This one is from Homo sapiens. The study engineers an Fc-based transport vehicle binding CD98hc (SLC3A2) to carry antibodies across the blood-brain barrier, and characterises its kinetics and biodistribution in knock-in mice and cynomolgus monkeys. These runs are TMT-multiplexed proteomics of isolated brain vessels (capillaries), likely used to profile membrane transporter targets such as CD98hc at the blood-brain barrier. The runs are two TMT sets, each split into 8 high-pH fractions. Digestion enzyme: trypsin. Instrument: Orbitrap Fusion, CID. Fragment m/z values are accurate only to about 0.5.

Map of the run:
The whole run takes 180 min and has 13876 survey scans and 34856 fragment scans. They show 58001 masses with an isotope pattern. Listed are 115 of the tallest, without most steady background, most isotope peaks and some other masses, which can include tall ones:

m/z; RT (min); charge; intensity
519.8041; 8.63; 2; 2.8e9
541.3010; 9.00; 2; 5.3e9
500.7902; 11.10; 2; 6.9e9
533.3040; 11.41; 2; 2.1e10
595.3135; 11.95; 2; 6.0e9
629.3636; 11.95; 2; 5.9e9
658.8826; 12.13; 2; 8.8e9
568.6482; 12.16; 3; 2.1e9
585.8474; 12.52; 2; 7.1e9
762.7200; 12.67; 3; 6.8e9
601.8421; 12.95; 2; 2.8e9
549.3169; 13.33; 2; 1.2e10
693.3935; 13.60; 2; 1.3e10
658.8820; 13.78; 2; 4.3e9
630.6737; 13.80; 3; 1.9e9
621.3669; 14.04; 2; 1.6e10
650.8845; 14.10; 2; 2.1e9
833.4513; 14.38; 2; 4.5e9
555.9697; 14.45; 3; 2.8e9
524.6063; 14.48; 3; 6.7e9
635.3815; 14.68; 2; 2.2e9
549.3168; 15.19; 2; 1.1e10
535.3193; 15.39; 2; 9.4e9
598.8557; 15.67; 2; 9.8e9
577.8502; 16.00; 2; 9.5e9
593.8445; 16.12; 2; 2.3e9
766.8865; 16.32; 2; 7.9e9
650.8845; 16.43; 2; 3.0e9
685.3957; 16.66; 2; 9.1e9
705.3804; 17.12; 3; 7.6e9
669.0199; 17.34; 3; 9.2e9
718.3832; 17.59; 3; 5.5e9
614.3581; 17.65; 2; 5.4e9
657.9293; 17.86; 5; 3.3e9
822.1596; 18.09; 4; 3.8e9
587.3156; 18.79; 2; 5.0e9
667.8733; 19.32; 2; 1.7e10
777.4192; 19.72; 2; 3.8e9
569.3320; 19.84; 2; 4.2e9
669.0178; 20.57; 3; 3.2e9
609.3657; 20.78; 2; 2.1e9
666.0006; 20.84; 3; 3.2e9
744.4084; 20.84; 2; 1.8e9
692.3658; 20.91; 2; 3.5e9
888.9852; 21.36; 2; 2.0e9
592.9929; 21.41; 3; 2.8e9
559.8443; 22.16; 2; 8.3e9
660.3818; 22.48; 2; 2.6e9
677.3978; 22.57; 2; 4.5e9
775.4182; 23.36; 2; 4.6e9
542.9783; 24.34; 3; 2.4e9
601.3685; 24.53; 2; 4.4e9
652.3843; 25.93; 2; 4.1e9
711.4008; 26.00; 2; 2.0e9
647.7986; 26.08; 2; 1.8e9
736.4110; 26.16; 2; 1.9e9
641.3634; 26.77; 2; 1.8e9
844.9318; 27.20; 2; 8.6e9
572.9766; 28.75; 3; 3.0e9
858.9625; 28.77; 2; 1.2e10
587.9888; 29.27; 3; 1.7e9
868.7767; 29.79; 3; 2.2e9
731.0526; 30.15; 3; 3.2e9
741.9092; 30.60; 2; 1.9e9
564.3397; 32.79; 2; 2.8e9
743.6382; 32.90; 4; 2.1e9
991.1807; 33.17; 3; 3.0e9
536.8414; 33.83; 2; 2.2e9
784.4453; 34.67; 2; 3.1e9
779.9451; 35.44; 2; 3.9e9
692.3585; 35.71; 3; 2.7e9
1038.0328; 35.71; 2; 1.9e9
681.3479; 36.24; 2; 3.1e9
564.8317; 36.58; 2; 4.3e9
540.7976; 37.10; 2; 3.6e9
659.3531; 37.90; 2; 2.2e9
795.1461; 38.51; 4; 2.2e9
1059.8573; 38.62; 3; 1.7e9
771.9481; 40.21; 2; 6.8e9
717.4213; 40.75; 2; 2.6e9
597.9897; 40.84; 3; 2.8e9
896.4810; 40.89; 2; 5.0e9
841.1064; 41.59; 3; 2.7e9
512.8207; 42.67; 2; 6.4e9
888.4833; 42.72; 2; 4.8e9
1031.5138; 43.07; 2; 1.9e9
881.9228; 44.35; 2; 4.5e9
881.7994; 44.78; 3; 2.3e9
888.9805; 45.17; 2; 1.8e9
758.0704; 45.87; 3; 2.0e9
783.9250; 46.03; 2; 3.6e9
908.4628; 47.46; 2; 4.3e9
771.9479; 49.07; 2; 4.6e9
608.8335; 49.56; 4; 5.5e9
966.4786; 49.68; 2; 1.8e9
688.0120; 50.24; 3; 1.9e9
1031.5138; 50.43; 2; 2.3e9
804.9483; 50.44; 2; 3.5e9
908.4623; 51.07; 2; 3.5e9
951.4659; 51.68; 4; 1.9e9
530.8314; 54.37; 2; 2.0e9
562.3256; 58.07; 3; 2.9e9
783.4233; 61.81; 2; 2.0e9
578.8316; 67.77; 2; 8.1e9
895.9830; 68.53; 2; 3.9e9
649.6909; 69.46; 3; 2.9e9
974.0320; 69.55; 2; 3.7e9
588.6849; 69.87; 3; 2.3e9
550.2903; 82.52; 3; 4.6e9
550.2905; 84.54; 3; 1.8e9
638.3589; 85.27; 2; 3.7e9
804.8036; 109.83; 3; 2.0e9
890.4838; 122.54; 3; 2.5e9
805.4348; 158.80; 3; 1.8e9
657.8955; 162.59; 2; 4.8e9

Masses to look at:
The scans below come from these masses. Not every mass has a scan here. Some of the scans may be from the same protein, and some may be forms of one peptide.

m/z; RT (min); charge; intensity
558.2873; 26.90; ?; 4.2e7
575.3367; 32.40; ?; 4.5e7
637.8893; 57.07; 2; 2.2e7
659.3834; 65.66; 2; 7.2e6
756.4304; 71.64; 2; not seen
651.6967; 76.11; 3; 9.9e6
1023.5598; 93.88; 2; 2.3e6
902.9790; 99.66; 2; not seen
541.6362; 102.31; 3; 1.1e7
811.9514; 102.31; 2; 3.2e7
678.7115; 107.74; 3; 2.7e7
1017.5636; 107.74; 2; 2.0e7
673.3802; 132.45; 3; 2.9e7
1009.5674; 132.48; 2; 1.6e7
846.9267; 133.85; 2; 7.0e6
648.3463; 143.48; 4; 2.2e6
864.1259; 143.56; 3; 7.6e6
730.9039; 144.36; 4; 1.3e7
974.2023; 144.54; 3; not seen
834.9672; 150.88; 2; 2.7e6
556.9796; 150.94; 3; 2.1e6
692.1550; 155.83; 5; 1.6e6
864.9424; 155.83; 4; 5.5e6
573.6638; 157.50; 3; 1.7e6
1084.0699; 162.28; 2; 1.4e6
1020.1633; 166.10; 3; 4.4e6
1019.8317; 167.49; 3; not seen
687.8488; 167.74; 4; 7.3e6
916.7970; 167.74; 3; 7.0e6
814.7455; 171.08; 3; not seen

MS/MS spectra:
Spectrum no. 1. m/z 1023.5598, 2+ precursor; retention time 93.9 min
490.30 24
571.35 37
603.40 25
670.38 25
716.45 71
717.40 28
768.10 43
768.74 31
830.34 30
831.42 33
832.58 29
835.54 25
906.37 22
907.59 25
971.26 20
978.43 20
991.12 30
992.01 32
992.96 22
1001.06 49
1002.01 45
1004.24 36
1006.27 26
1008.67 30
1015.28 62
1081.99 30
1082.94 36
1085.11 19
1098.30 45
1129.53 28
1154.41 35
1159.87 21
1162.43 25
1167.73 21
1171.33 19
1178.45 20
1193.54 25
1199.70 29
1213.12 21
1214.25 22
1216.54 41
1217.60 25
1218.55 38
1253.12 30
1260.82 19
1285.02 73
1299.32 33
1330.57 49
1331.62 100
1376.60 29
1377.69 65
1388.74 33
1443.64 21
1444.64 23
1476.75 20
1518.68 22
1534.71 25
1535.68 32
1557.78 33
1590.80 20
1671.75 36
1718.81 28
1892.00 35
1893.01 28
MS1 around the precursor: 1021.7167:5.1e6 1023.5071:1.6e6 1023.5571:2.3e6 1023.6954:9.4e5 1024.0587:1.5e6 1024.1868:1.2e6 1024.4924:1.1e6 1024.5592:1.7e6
Peptide: (+229.16)-VQNVC(+57.02)AQGEDILNK(+229.16), probability 99%
From: Spectrin alpha chain, erythrocytic 1 (SPTA1, P02549)
Ions assigned: 490.30 y2; 571.35 b3; 603.40 y3; 670.38 b4; 716.45 y4; 717.40 y4 13C; 830.34 b5; 831.42 y5; 1199.70 y9-NH3; 1216.54 y9; 1217.60 y9 13C; 1330.57 b10; 1376.60 y10; 1443.64 b11; 1444.64 b11 13C

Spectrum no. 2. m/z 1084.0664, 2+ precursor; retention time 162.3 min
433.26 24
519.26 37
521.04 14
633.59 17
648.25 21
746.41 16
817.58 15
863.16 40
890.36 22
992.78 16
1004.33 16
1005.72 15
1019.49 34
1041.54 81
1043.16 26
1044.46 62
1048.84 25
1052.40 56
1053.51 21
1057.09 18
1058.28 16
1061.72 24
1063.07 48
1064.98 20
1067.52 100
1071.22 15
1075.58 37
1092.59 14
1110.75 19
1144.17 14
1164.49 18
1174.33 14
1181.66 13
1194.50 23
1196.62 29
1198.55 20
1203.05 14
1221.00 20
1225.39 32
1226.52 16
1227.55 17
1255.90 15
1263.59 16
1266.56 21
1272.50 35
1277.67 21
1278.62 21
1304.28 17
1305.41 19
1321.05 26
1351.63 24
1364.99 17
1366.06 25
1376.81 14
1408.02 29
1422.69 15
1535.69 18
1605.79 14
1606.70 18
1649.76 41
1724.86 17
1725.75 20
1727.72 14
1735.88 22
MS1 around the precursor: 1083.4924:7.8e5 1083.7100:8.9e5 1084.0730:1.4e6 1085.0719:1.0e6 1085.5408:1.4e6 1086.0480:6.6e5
Peptide: (+229.16)-SSDEIENAFQALAEGK(+229.16), probability 90%
From: Spectrin alpha chain, erythrocytic 1 (SPTA1, P02549)
Ions assigned: 433.26 y2; 519.26 b3; 648.25 b4; 746.41 y5; 817.58 y6; 890.36 b6; 1004.33 b7; 1092.59 y8; 1277.67 y10; 1278.62 y10 13C; 1605.79 b13

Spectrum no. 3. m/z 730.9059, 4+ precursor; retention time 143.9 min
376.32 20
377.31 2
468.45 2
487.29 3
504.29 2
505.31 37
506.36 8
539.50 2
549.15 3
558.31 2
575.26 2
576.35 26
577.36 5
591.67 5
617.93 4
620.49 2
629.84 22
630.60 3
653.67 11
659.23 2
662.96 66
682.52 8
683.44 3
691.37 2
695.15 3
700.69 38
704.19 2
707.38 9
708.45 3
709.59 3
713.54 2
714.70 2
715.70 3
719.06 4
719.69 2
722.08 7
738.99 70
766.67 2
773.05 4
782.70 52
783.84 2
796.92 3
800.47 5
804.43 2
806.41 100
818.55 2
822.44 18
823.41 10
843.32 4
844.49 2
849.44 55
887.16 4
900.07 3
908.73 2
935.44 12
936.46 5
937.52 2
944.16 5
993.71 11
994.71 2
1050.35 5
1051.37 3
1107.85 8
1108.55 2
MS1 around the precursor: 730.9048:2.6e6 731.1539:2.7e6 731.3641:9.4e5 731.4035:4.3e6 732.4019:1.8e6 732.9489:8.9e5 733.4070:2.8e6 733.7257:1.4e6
Peptide: (+229.16)-RLEGELVAHEPAIQNVLDMAEK(+229.16), probability 99%
From: Spectrin alpha chain, erythrocytic 1 (SPTA1, P02549)
Ions assigned: 376.32 y1; 377.31 y1 13C; 487.29 y2-H2O; 505.31 y2; 506.36 y2 13C; 576.35 y3; 577.36 y3 13C; 617.93 b9 2+; 629.84 b15 3+ or y9-H2O 2+; 662.96 b16 3+; 700.69 b17 3+; 707.38 y4; 708.45 y4 13C; 738.99 b18 3+; 782.70 b19 3+; 804.43 y5-H2O; 806.41 b20 3+; 822.44 y5; 823.41 y5 13C; 849.44 b21 3+; 887.16 b14 2+; 935.44 y6; 936.46 y6 13C; 944.16 b15 2+; 993.71 b16 2+; 1107.85 b18 2+

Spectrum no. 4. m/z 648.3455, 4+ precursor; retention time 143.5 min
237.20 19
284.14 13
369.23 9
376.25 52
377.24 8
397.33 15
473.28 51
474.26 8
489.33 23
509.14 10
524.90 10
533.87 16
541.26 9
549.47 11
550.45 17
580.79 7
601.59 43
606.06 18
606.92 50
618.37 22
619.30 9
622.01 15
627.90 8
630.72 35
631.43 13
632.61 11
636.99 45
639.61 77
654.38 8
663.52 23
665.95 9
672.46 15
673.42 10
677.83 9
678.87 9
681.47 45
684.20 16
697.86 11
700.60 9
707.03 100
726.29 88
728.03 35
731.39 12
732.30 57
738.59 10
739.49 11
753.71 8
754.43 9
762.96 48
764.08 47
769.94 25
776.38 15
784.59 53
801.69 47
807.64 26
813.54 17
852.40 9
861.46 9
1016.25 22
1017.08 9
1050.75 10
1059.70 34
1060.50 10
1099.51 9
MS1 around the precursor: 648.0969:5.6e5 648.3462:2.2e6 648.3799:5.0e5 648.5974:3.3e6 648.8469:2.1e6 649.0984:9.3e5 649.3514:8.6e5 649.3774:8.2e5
Peptide: VALIGSPVDLTYTYDHLGDSPK(+229.16), probability 99%
From: NADH-ubiquinone oxidoreductase 75 kDa subunit, mitochondrial (NDUFS1, P28331)
Ions assigned: 237.20 y2 2+; 284.14 b3; 369.23 a4 or b8 2+; 376.25 y1; 377.24 y1 13C; 397.33 b4; 473.28 y2; 474.26 y2 13C; 509.14 y11 3+; 524.90 b11-H2O 2+; 533.87 b11 2+; 541.26 b6; 549.47 y8 2+; 630.72 y9 2+; 665.95 b13 2+; 681.47 y10 2+; 684.20 y16 3+; 732.30 y5; 738.59 b14-H2O 2+; 753.71 y11-H2O 2+; 762.96 y11 2+; 769.94 y19 3+; 807.64 y20 3+; 813.54 y12 2+; 852.40 b9; 1016.25 b19 2+; 1059.70 b20 2+

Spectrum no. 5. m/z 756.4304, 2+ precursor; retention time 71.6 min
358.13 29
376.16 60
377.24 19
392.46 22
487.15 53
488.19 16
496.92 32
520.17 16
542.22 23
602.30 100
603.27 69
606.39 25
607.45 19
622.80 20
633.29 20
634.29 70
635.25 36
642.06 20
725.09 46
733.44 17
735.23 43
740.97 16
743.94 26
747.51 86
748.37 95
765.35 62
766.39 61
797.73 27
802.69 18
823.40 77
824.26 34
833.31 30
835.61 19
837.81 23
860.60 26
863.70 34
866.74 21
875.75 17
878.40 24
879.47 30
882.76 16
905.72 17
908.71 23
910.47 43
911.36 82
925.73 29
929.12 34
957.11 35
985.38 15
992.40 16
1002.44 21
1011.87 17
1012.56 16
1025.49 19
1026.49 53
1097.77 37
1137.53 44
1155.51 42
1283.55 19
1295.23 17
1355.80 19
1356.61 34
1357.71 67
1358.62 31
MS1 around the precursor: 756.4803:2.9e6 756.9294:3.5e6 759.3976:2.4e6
Peptide: (+229.16)-QEFIYPEK(+229.16), probability 99%
From: Arf-GAP with dual PH domain-containing protein 1 (ADAP1, O75689)
Ions assigned: 358.13 b1; 376.16 y1; 377.24 y1 13C; 487.15 b2; 602.30 y3; 606.39 a3; 634.29 b3; 635.25 b3 13C; 747.51 precursor-H2O 2+; 765.35 y4; 878.40 y5; 910.47 b5; 1025.49 y6

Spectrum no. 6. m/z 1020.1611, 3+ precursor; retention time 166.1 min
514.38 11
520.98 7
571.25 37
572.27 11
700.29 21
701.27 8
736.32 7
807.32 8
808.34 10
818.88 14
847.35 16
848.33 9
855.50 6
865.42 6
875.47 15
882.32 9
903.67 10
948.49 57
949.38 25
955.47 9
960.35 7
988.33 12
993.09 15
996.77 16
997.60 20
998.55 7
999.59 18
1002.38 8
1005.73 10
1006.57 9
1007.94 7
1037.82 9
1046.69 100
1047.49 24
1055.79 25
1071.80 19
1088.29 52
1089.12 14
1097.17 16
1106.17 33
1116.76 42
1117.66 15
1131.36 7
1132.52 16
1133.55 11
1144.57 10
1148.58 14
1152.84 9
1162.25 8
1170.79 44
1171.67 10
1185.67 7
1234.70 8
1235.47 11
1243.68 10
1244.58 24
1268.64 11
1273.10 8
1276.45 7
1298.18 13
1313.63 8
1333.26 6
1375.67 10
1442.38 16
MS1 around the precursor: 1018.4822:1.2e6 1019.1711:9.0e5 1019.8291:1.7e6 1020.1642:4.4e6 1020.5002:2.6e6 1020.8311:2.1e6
Peptide: (+229.16)-TLTYFNYDQSGDFQTVTFEGPEIR isolated at M+1, probability 85%
From: Collagen alpha-1(XIV) chain (COL14A1, Q05707)
Ions assigned: 514.38 y4; 571.25 y5; 572.27 y5 13C; 700.29 y6; 701.27 y6 13C; 847.35 y7; 848.33 y7 13C; 855.50 b5; 882.32 b13-H2O 2+; 948.49 y8; 949.38 y8 13C; 955.47 b14 2+; 1046.69 b16-H2O 2+; 1047.49 y9; 1055.79 b16 2+; 1097.17 b17-H2O 2+; 1106.17 b17 2+; 1132.52 b7; 1133.55 b7 13C; 1148.58 y10; 1170.79 b18-H2O 2+; 1276.45 y11; 1375.67 b9; 1442.38 b23 2+

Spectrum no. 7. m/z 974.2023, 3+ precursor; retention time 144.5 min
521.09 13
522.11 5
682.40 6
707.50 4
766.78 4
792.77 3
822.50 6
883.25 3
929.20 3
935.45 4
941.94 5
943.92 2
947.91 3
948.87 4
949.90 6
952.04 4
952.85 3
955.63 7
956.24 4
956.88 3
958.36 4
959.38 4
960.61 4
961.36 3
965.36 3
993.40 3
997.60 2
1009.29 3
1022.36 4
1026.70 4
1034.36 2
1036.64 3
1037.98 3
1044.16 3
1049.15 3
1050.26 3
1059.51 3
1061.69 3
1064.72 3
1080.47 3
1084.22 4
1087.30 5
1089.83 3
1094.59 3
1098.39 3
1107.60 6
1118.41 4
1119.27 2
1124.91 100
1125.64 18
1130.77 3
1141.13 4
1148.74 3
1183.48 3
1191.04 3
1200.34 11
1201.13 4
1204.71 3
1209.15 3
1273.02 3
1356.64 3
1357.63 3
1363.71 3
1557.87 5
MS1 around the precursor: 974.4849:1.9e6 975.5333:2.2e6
The same neutral mass as scan 3, at another charge. Shared peaks include scan 3's b18 2+, y4 and y5.
Peptide: (+229.16)-RLEGELVAHEPAIQNVLDMAEK(+229.16), probability 99%
From: Spectrin alpha chain, erythrocytic 1 (SPTA1, P02549)
Ions assigned: 707.50 y4; 822.50 y5; 997.60 y16 2+; 1026.70 b7; 1050.26 b17 2+; 1107.60 b18 2+; 1148.74 y8; 1363.71 b10; 1557.87 y12

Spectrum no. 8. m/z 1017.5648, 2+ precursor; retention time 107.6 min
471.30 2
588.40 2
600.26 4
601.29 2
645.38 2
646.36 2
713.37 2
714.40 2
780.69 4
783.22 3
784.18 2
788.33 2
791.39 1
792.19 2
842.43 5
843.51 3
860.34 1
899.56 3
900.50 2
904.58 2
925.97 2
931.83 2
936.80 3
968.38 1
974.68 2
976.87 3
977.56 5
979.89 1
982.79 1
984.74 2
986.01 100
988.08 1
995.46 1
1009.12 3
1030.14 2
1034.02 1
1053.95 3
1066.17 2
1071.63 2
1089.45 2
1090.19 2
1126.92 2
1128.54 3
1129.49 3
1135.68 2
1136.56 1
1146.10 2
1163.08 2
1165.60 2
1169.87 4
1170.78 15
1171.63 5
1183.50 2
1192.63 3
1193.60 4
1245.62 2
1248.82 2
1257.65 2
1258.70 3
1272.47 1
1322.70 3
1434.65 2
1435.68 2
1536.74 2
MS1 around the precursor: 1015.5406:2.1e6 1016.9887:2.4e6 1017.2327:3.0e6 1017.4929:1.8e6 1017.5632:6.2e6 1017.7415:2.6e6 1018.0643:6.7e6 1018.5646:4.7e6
Peptide: (+229.16)-LQEIEGPSVSIM(+15.99)EK(+229.16), probability 90%
From: Collagen alpha-1(XIV) chain (COL14A1, Q05707)
Ions assigned: 600.26 b3; 601.29 b3 13C; 713.37 b4; 842.43 b5; 843.51 b5 13C; 899.56 b6; 1135.68 y8; 1136.56 y8 13C; 1192.63 y9

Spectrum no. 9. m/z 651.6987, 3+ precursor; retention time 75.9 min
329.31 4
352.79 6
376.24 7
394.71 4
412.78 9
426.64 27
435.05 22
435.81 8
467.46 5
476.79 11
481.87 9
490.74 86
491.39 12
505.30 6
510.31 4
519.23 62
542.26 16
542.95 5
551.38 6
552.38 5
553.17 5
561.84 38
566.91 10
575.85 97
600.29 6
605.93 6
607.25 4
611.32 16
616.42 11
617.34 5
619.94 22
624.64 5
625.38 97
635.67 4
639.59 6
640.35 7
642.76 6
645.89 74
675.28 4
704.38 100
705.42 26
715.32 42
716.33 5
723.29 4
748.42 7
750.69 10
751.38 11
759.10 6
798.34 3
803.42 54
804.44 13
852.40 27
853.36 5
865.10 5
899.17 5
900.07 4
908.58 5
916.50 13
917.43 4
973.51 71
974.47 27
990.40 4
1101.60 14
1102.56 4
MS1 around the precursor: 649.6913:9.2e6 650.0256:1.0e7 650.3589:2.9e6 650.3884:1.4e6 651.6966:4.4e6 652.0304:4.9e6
Peptide: (+229.16)-VEAADHQGIVPAVYVR, probability 99%
From: Spectrin alpha chain, erythrocytic 1 (SPTA1, P02549)
Ions assigned: 329.31 b1; 352.79 y6 2+; 426.64 b6 2+; 490.74 b7 2+; 519.23 b8 2+; 542.26 y15 3+ or y10-H2O 2+; 551.38 y10 2+; 566.91 b9-H2O 2+; 575.85 b9 2+; 600.29 b4; 607.25 y5; 616.42 b10-H2O 2+; 619.94 y11 2+; 625.38 b10 2+; 645.89 precursor-H2O 3+; 704.38 y6; 705.42 y6 13C; 715.32 b5; 716.33 b5 13C; 748.42 y14 2+; 759.10 b13 2+; 803.42 y7; 804.44 y7 13C; 852.40 b6; 853.36 b6 13C; 916.50 y8; 917.43 y8 13C; 973.51 y9; 974.47 y9 13C; 1101.60 y10; 1102.56 y10 13C

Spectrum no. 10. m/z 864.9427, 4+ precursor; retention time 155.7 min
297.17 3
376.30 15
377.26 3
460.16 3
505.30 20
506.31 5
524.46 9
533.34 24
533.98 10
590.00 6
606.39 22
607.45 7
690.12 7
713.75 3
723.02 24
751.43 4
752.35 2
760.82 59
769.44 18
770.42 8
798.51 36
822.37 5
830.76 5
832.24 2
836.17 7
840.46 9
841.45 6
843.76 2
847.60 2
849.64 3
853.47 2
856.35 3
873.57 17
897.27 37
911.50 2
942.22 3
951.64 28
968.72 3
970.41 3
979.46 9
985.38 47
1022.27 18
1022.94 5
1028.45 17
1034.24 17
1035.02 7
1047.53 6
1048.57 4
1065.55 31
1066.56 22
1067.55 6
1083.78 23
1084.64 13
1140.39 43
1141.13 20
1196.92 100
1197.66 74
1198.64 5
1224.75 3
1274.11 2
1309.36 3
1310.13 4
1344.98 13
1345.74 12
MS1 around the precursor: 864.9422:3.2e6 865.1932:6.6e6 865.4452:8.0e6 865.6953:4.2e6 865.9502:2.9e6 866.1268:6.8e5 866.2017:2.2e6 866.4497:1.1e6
Peptide: DC(+57.02)FIIYQGHHGDVGAPIADVILPGAAYTEK(+229.16), probability 90%
From: NADH-ubiquinone oxidoreductase 75 kDa subunit, mitochondrial (NDUFS1, P28331)
Ions assigned: 376.30 y1; 377.26 y1 13C; 505.30 y2; 506.31 y2 13C; 533.34 y8 2+; 606.39 y3; 607.45 y3 13C; 723.02 b20 3+; 751.43 y4-H2O; 752.35 y4-H2O 13C; 760.82 b21 3+; 769.44 y4; 770.42 y4 13C; 798.51 b22 3+; 840.46 y5; 841.45 y5 13C; 897.27 b26 3+; 911.50 y6; 979.46 b8-H2O; 1034.24 b19 2+; 1047.53 y8-H2O; 1065.55 y8; 1066.56 y8 13C; 1083.78 b20 2+; 1140.39 b21 2+; 1196.92 b22 2+; 1309.36 b25 2+; 1344.98 b26 2+

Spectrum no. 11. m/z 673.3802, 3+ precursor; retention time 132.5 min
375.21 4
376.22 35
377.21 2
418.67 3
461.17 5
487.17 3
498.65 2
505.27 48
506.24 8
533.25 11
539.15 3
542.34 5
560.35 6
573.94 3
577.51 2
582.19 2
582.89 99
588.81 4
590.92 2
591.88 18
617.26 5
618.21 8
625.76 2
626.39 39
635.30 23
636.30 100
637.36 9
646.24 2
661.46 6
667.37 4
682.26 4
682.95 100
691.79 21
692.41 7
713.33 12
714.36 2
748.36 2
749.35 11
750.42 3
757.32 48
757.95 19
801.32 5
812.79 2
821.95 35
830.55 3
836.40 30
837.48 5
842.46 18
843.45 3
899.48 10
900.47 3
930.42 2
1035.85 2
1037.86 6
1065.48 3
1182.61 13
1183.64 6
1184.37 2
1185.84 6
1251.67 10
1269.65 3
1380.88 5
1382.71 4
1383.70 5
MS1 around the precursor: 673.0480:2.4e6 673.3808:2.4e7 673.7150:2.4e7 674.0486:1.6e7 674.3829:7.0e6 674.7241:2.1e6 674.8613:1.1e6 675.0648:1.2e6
Against scan 8, this peptide measures about 16.00 Da lighter. Shared peaks include that scan's b4, b5 and b6.
Peptide: (+229.16)-LQEIEGPSVSIMEK(+229.16), probability 99%
From: Collagen alpha-1(XIV) chain (COL14A1, Q05707)
Ions assigned: 375.21 y4 2+; 376.22 y1; 377.21 y1 13C; 418.67 y5 2+; 487.17 y2-H2O; 498.65 b7 2+; 505.27 y2; 506.24 y2 13C; 533.25 b8-H2O 2+; 542.34 b8 2+; 560.35 y8 2+; 582.89 b9-H2O 2+; 588.81 y9 2+; 591.88 b9 2+; 618.21 y3-H2O; 626.39 b10-H2O 2+; 635.30 b10 2+; 636.30 y3; 637.36 y3 13C; 682.95 b11-H2O 2+; 691.79 b11 2+; 713.33 b4; 714.36 b4 13C; 748.36 b12-H2O 2+; 749.35 y4; 750.42 y4 13C; 757.32 b12 2+; 821.95 b13 2+; 836.40 y5; 837.48 y5 13C; 842.46 b5; 843.45 b5 13C; 899.48 b6; 900.47 b6 13C; 1065.48 b8-H2O; 1182.61 b9; 1183.64 b9 13C; 1251.67 b10-H2O; 1269.65 b10; 1382.71 b11

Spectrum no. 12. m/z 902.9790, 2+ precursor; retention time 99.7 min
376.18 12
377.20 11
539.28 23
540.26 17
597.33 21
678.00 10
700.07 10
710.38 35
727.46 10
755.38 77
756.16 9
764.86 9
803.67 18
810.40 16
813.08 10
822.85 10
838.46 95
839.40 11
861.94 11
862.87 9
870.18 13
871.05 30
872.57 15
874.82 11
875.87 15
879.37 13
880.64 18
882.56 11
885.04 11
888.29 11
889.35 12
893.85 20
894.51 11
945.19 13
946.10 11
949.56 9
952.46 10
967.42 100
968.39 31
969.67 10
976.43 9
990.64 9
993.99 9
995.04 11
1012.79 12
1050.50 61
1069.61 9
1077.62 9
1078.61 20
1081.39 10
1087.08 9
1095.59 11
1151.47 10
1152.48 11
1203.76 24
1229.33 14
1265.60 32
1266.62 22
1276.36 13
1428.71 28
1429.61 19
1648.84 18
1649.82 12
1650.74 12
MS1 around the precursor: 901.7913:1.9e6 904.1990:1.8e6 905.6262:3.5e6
Peptide: (+229.16)-FYGLQPDSEYK(+229.16), probability 99%
From: Collagen alpha-1(XIV) chain (COL14A1, Q05707)
Ions assigned: 376.18 y1; 377.20 b1; 539.28 y2; 540.26 b2; 597.33 b3; 710.38 b4; 755.38 y4; 810.40 a5; 838.46 b5; 839.40 b5 13C; 893.85 precursor-H2O 2+; 967.42 y6; 968.39 y6 13C; 1050.50 b7; 1095.59 y7; 1265.60 y9; 1428.71 y10

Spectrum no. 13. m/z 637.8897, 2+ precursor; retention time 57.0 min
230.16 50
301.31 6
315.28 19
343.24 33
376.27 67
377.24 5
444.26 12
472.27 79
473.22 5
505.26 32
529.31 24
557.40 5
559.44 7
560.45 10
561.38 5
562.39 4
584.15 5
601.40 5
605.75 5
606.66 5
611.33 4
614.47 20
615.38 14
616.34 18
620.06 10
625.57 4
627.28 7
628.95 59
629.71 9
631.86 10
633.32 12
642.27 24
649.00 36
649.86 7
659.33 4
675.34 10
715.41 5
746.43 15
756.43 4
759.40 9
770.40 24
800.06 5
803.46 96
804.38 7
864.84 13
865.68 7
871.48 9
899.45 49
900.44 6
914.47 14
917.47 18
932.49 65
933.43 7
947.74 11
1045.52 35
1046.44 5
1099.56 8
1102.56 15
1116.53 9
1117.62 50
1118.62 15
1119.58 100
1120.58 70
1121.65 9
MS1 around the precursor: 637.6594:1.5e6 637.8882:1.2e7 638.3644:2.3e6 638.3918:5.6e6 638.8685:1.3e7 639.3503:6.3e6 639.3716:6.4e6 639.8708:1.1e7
Peptide: (+229.16)-LEGLQEK(+229.16), probability 99%
From: Endothelial cell-selective adhesion molecule (ESAM, Q96AP7)
Ions assigned: 315.28 a1; 343.24 b1; 376.27 y1; 377.24 y1 13C; 444.26 a2; 472.27 b2; 473.22 b2 13C; 505.26 y2; 529.31 b3; 616.34 y3-NH3; 628.95 precursor-H2O 2+; 633.32 y3; 642.27 b4; 746.43 y4; 770.40 b5; 803.46 y5; 804.38 y5 13C; 871.48 a6; 899.45 b6; 900.44 b6 13C; 914.47 y6-H2O; 932.49 y6; 933.43 y6 13C

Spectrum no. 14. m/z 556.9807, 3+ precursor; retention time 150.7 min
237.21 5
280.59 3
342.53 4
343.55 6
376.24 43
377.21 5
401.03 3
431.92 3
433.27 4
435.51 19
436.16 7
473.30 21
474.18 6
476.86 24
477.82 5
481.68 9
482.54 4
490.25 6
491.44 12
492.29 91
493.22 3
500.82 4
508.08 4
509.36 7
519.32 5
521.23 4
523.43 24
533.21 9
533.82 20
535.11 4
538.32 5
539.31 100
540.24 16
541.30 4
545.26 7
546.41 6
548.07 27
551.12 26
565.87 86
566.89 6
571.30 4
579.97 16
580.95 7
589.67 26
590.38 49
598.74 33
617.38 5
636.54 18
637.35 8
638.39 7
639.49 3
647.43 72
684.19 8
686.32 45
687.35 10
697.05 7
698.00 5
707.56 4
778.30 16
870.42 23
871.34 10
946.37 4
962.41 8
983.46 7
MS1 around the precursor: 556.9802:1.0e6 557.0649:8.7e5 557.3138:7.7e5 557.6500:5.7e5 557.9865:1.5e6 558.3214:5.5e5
Peptide: (+229.16)-DPEIADLFYK(+229.16), probability 99%
From: Serine/threonine-protein kinase TAO3 (TAOK3, Q9H2K8)
Ions assigned: 376.24 y1; 377.21 y1 13C; 435.51 b6 2+; 492.29 b7 2+; 539.31 y2; 540.24 y2 13C; 551.12 precursor-H2O 3+; 565.87 b8 2+; 571.30 b3; 647.43 b9 2+; 686.32 y3; 687.35 y3 13C; 870.42 b6; 871.34 b6 13C; 983.46 b7

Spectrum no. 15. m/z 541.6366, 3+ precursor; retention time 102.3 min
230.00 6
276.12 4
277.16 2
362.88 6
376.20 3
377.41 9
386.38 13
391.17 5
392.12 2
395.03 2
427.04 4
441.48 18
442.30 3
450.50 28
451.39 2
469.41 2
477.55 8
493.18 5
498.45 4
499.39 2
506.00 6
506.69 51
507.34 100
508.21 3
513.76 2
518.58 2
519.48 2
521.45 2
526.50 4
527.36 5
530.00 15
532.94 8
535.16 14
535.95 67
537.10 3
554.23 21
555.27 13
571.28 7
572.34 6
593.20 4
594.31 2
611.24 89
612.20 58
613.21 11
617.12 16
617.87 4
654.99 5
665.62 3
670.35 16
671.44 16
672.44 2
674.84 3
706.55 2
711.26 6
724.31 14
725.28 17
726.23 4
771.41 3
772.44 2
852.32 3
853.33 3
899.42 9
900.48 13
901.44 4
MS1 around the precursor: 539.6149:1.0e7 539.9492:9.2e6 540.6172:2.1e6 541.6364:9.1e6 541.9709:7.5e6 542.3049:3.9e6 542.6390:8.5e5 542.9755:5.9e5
Peptide: (+229.16)-ELVVTQLGYDTR, probability 99%
From: ATP-dependent 6-phosphofructokinase, platelet type (PFKP, Q01813)
Ions assigned: 276.12 y2; 386.38 b5 2+; 391.17 y3; 392.12 y3 13C; 441.48 b6-H2O 2+; 450.50 b6 2+; 477.55 y8 2+; 506.69 b7 2+; 535.16 b8 2+; 554.23 y4; 571.28 b3; 593.20 y5-H2O; 594.31 y5-H2O 13C; 611.24 y5; 617.12 b9 2+; 670.35 b4; 724.31 y6; 725.28 b11 2+; 771.41 b5; 852.32 y7; 899.42 b6

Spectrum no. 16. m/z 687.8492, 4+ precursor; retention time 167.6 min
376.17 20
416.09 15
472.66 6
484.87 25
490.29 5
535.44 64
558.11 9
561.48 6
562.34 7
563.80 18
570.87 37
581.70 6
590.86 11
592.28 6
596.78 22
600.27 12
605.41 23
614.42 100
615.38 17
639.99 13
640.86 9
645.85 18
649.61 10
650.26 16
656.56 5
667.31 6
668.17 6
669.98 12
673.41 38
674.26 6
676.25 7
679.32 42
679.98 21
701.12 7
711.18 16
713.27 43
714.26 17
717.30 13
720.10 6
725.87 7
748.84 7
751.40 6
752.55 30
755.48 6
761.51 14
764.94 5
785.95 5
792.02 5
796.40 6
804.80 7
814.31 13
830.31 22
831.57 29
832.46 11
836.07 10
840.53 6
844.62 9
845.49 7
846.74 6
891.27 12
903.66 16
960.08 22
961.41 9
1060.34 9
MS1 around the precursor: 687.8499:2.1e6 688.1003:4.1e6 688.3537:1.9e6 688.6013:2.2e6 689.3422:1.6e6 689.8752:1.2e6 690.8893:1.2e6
Peptide: IEDELITFVC(+57.02)ETASATC(+57.02)PVVHK(+229.16), probability 99%
From: Collagen alpha-1(XIV) chain (COL14A1, Q05707)
Ions assigned: 376.17 y1; 484.87 y6 2+; 535.44 y7 2+; 563.80 y13 3+; 570.87 y8 2+; 596.78 y14 3+; 600.27 b5; 614.42 y9 2+; 645.85 y15 3+; 679.32 y16 3+; 711.18 y4 or y17-H2O 3+; 713.27 b6; 714.26 b6 13C; 725.87 b12 2+; 752.55 b13-H2O 2+; 761.51 b13 2+; 764.94 y12 2+; 804.80 b14 2+; 814.31 b7; 836.07 y13-H2O 2+ or y20 3+; 840.53 b15 2+; 891.27 b16 2+; 961.41 b8

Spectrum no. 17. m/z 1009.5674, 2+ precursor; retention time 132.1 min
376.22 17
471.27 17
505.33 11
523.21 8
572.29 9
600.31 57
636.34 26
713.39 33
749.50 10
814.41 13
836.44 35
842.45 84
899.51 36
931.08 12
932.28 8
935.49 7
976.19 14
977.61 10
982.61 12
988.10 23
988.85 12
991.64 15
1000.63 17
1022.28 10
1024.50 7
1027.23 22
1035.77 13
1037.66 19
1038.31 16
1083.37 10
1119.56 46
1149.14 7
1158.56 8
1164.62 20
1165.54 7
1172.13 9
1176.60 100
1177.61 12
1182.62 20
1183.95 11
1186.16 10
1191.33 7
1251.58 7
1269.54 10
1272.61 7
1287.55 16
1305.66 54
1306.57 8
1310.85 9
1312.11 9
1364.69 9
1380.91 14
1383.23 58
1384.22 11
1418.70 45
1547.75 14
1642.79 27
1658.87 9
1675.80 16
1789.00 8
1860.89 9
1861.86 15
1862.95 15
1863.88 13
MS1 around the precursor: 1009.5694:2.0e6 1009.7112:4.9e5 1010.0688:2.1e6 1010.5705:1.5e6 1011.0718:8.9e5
The same neutral mass as scan 11, in a different charge state and at about the same time. The peaks in common include scan 11's b6, b9, b10, y1, y2, y3, y4 and y5.
Peptide: (+229.16)-LQEIEGPSVSIMEK(+229.16), probability 99%
From: Collagen alpha-1(XIV) chain (COL14A1, Q05707)
Ions assigned: 376.22 y1; 471.27 b2; 505.33 y2; 572.29 a3; 600.31 b3; 636.34 y3; 713.39 b4; 749.50 y4; 814.41 a5; 836.44 y5; 842.45 b5; 899.51 b6; 935.49 y6; 1000.63 precursor-H2O 2+; 1119.56 y8; 1158.56 y9-H2O; 1164.62 b9-H2O; 1176.60 y9; 1177.61 y9 13C; 1182.62 b9; 1251.58 b10-H2O; 1269.54 b10; 1287.55 y10-H2O; 1305.66 y10; 1306.57 y10 13C; 1364.69 b11-H2O; 1418.70 y11; 1547.75 y12; 1642.79 b13; 1658.87 y13-NH3; 1675.80 y13

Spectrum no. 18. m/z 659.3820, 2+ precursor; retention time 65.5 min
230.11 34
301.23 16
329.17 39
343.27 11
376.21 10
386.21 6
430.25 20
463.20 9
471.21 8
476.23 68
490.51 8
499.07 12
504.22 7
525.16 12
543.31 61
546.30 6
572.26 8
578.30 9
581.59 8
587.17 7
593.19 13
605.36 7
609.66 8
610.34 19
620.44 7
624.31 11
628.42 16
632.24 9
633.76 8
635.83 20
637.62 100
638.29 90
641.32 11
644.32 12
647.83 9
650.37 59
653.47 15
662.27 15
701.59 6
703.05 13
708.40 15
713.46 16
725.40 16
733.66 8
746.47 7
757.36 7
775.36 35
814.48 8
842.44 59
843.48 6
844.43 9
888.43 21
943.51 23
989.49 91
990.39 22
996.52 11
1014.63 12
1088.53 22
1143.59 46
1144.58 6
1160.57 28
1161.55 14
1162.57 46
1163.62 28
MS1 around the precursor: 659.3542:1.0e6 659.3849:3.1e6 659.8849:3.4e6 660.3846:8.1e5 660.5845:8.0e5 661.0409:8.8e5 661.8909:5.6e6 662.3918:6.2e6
Peptide: (+229.16)-VTILGETAER, probability 99%
From: Spectrin alpha chain, erythrocytic 1 (SPTA1, P02549)
Ions assigned: 301.23 a1; 329.17 b1; 430.25 b2; 476.23 y4; 543.31 b3; 587.17 y5-H2O; 605.36 y5; 628.42 a4; 650.37 precursor-H2O 2+; 662.27 y6; 713.46 b5; 757.36 y7-H2O; 775.36 y7; 814.48 a6; 842.44 b6; 843.48 b6 13C; 888.43 y8; 943.51 b7; 989.49 y9; 990.39 y9 13C; 996.52 b8-H2O; 1014.63 b8; 1143.59 b9; 1144.58 b9 13C

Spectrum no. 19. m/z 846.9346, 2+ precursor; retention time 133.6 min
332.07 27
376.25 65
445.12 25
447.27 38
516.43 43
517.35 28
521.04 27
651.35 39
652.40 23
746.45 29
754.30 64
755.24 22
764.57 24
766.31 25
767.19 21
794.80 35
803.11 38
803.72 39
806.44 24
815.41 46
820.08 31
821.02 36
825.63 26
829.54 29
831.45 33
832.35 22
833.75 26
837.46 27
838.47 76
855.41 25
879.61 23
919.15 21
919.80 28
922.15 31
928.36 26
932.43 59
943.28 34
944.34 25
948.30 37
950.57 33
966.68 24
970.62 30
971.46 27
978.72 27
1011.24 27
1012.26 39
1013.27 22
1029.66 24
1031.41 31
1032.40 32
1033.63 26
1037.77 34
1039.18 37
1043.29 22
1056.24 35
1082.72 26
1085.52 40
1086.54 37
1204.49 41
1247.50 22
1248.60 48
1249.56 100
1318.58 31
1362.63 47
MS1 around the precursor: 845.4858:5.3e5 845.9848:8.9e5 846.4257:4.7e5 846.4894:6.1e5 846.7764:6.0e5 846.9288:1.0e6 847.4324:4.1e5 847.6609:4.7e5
Peptide: M(+15.99)LAIYDGFDGFAK(+229.16), probability 90%
From: ATP-dependent 6-phosphofructokinase, platelet type (PFKP, Q01813)
Ions assigned: 332.07 b3; 376.25 y1; 445.12 b4; 447.27 y2; 651.35 y4; 764.57 y12-H2O 2+; 766.31 y5; 970.62 y7; 1085.52 y8; 1248.60 y9

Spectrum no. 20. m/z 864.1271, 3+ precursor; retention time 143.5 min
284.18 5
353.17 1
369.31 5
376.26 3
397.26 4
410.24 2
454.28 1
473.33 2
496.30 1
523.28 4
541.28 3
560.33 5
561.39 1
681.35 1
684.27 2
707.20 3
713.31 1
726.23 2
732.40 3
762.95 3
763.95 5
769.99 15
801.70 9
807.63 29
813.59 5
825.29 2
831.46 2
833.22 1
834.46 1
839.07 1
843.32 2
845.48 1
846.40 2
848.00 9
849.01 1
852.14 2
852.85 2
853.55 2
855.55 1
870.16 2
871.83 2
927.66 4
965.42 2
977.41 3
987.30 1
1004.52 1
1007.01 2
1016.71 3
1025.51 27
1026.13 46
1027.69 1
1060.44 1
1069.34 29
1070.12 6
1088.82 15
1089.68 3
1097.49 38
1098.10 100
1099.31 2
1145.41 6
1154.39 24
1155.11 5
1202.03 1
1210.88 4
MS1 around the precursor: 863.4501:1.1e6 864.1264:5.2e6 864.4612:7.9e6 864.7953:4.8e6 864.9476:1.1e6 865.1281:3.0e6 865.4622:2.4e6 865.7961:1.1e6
Same neutral mass as scan 4, at another charge and at about the same time. Recurring here: that scan's b4, b6, y1, y5, y11 2+, y12 2+, y19 3+ and y20 3+.
Peptide: VALIGSPVDLTYTYDHLGDSPK(+229.16), probability 99%
From: NADH-ubiquinone oxidoreductase 75 kDa subunit, mitochondrial (NDUFS1, P28331)
Ions assigned: 284.18 b3; 376.26 y1; 397.26 b4; 523.28 b6-H2O; 541.28 b6; 560.33 y3; 561.39 y3 13C; 732.40 y5; 762.95 y11 2+; 769.99 y19 3+; 801.70 y20-H2O 3+ or y20-NH3 3+; 807.63 y20 3+; 813.59 y12 2+; 927.66 y14 2+; 1025.51 y16 2+; 1069.34 y17 2+; 1088.82 y18-H2O 2+; 1097.49 y8 or y18 2+; 1154.39 y19 2+; 1210.88 y20 2+

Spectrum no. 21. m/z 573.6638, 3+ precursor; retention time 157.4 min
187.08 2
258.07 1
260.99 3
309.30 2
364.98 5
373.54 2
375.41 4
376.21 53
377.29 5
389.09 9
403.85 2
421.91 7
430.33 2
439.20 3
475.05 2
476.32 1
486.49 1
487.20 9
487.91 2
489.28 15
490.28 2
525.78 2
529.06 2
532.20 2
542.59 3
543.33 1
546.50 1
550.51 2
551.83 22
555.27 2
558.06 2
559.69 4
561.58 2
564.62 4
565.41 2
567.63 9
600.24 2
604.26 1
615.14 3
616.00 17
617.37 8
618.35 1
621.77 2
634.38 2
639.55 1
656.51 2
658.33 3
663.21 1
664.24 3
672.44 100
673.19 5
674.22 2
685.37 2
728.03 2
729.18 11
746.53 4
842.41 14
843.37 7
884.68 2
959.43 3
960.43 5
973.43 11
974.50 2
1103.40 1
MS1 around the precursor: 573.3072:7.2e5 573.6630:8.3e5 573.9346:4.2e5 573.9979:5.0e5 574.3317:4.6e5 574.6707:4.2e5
Peptide: (+229.16)-AEVEAIMEQLK(+229.16), probability 90%
Ions assigned: 376.21 y1; 377.29 y1 13C; 421.91 b6 2+; 439.20 y5 2+; 489.28 y2; 490.28 y2 13C; 551.83 b8 2+; 567.63 precursor-H2O 3+; 616.00 b9 2+; 617.37 y3; 618.35 y3 13C; 658.33 b4; 672.44 b10 2+; 746.53 y4; 842.41 b6; 843.37 b6 13C; 973.43 b7; 974.50 b7 13C

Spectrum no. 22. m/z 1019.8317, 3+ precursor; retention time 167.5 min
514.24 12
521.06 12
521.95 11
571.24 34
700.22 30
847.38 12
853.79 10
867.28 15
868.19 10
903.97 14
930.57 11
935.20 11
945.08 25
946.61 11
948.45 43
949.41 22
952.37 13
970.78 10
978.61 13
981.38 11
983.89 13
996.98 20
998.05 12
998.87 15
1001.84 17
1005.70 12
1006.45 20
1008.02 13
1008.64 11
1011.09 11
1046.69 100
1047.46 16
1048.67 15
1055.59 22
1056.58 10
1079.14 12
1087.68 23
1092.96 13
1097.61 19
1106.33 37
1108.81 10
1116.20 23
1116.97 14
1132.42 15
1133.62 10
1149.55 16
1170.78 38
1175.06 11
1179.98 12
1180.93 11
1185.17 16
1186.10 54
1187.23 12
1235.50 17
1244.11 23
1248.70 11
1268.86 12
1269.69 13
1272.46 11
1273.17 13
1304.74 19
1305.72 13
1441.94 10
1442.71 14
Peptide: (+229.16)-TLTYFNYDQSGDFQTVTFEGPEIR, probability 90%
From: Collagen alpha-1(XIV) chain (COL14A1, Q05707)
Ions assigned: 514.24 y4; 571.24 y5; 700.22 y6; 847.38 y7; 948.45 y8; 949.41 y8 13C; 1006.45 b15 2+; 1046.69 b16-H2O 2+; 1047.46 y9; 1055.59 b16 2+; 1106.33 b17 2+; 1132.42 b7; 1170.78 b18-H2O 2+; 1179.98 b18 2+; 1244.11 b19 2+; 1272.46 b20 2+

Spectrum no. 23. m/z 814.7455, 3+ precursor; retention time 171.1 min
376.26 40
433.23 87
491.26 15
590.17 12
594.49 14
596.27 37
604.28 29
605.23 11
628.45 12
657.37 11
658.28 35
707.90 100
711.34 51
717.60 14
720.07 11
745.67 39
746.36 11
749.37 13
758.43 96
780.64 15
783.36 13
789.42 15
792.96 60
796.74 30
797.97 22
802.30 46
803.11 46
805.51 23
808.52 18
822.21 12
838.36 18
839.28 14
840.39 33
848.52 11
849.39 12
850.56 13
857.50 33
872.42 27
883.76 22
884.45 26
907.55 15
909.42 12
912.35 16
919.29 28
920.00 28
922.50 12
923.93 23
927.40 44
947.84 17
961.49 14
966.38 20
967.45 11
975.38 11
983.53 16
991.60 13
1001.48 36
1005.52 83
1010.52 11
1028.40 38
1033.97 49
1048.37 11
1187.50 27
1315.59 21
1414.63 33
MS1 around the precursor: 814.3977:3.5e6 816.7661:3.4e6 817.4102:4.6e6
Peptide: (+229.16)-WLEDVEWQVTSEDYGK(+229.16), probability 99%
From: Spectrin alpha chain, erythrocytic 1 (SPTA1, P02549)
Ions assigned: 376.26 y1; 433.23 y2; 596.27 y3; 628.45 y9 2+; 658.28 b3 or b8 2+; 707.90 b9 2+; 711.34 y4; 749.37 b10-H2O 2+; 758.43 b10 2+; 792.96 b11-H2O 2+; 802.30 b11 2+; 840.39 y5; 857.50 b12-H2O 2+; 872.42 b5; 909.42 y6-H2O; 923.93 b13 2+; 927.40 y6; 983.53 b6-H2O; 1001.48 b6; 1005.52 b14 2+; 1010.52 y7-H2O; 1028.40 y7; 1033.97 b15 2+; 1187.50 b7; 1315.59 b8; 1414.63 b9

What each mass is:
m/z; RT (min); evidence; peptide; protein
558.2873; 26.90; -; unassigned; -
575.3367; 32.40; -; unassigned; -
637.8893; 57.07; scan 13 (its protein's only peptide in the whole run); (+229.16)-LEGLQEK(+229.16); ESAM (rests on one peptide)
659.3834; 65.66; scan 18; (+229.16)-VTILGETAER; SPTA1
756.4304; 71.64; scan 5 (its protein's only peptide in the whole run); (+229.16)-QEFIYPEK(+229.16); ADAP1 (rests on one peptide)
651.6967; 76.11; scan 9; (+229.16)-VEAADHQGIVPAVYVR; SPTA1
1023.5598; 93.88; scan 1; (+229.16)-VQNVC(+57.02)AQGEDILNK(+229.16); SPTA1
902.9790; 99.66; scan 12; (+229.16)-FYGLQPDSEYK(+229.16); COL14A1
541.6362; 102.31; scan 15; (+229.16)-ELVVTQLGYDTR; PFKP
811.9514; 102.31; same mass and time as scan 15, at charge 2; (+229.16)-ELVVTQLGYDTR; PFKP
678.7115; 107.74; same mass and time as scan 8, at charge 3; (+229.16)-LQEIEGPSVSIM(+15.99)EK(+229.16); COL14A1
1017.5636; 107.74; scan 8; (+229.16)-LQEIEGPSVSIM(+15.99)EK(+229.16); COL14A1
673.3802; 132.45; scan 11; (+229.16)-LQEIEGPSVSIMEK(+229.16); COL14A1
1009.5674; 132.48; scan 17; (+229.16)-LQEIEGPSVSIMEK(+229.16); COL14A1
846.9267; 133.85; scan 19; M(+15.99)LAIYDGFDGFAK(+229.16); PFKP
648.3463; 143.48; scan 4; VALIGSPVDLTYTYDHLGDSPK(+229.16); NDUFS1
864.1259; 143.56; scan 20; VALIGSPVDLTYTYDHLGDSPK(+229.16); NDUFS1
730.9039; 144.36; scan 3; (+229.16)-RLEGELVAHEPAIQNVLDMAEK(+229.16); SPTA1
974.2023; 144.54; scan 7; (+229.16)-RLEGELVAHEPAIQNVLDMAEK(+229.16); SPTA1
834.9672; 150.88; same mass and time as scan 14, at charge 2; (+229.16)-DPEIADLFYK(+229.16); TAOK3
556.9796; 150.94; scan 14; (+229.16)-DPEIADLFYK(+229.16); TAOK3
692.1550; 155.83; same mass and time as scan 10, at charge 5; DC(+57.02)FIIYQGHHGDVGAPIADVILPGAAYTEK(+229.16); NDUFS1
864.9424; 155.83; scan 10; DC(+57.02)FIIYQGHHGDVGAPIADVILPGAAYTEK(+229.16); NDUFS1
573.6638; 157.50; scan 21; (+229.16)-AEVEAIMEQLK(+229.16); -
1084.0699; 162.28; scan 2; (+229.16)-SSDEIENAFQALAEGK(+229.16); SPTA1
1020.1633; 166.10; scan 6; (+229.16)-TLTYFNYDQSGDFQTVTFEGPEIR isolated at M+1; COL14A1
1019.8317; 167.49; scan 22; (+229.16)-TLTYFNYDQSGDFQTVTFEGPEIR; COL14A1
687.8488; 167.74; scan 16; IEDELITFVC(+57.02)ETASATC(+57.02)PVVHK(+229.16); COL14A1
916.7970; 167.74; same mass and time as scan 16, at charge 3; IEDELITFVC(+57.02)ETASATC(+57.02)PVVHK(+229.16); COL14A1
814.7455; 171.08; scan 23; (+229.16)-WLEDVEWQVTSEDYGK(+229.16); SPTA1

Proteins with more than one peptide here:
- Scans 1, 2, 3, 7, 9, 18 and 23: 6 peptides of Spectrin alpha chain, erythrocytic 1 (SPTA1, P02549). These scans cover residues 702-717, 1017-1032, 1239-1248, 1757-1778, 1875-1888 and 2353-2368 of its 2419 residues.
- Scans 4, 10 and 20: 2 peptides of NADH-ubiquinone oxidoreductase 75 kDa subunit, mitochondrial (NDUFS1, P28331). These scans cover residues 429-450 and 563-592 of its 727 residues.
- Scans 6, 8, 11, 12, 16, 17 and 22: 4 peptides of Collagen alpha-1(XIV) chain (COL14A1, Q05707). These scans cover residues 974-984, 991-1004, 1201-1222 and 1327-1350 of its 1796 residues.
- Scans 15 and 19: 2 peptides of ATP-dependent 6-phosphofructokinase, platelet type (PFKP, Q01813). These scans cover residues 290-301 and 443-455 of its 784 residues.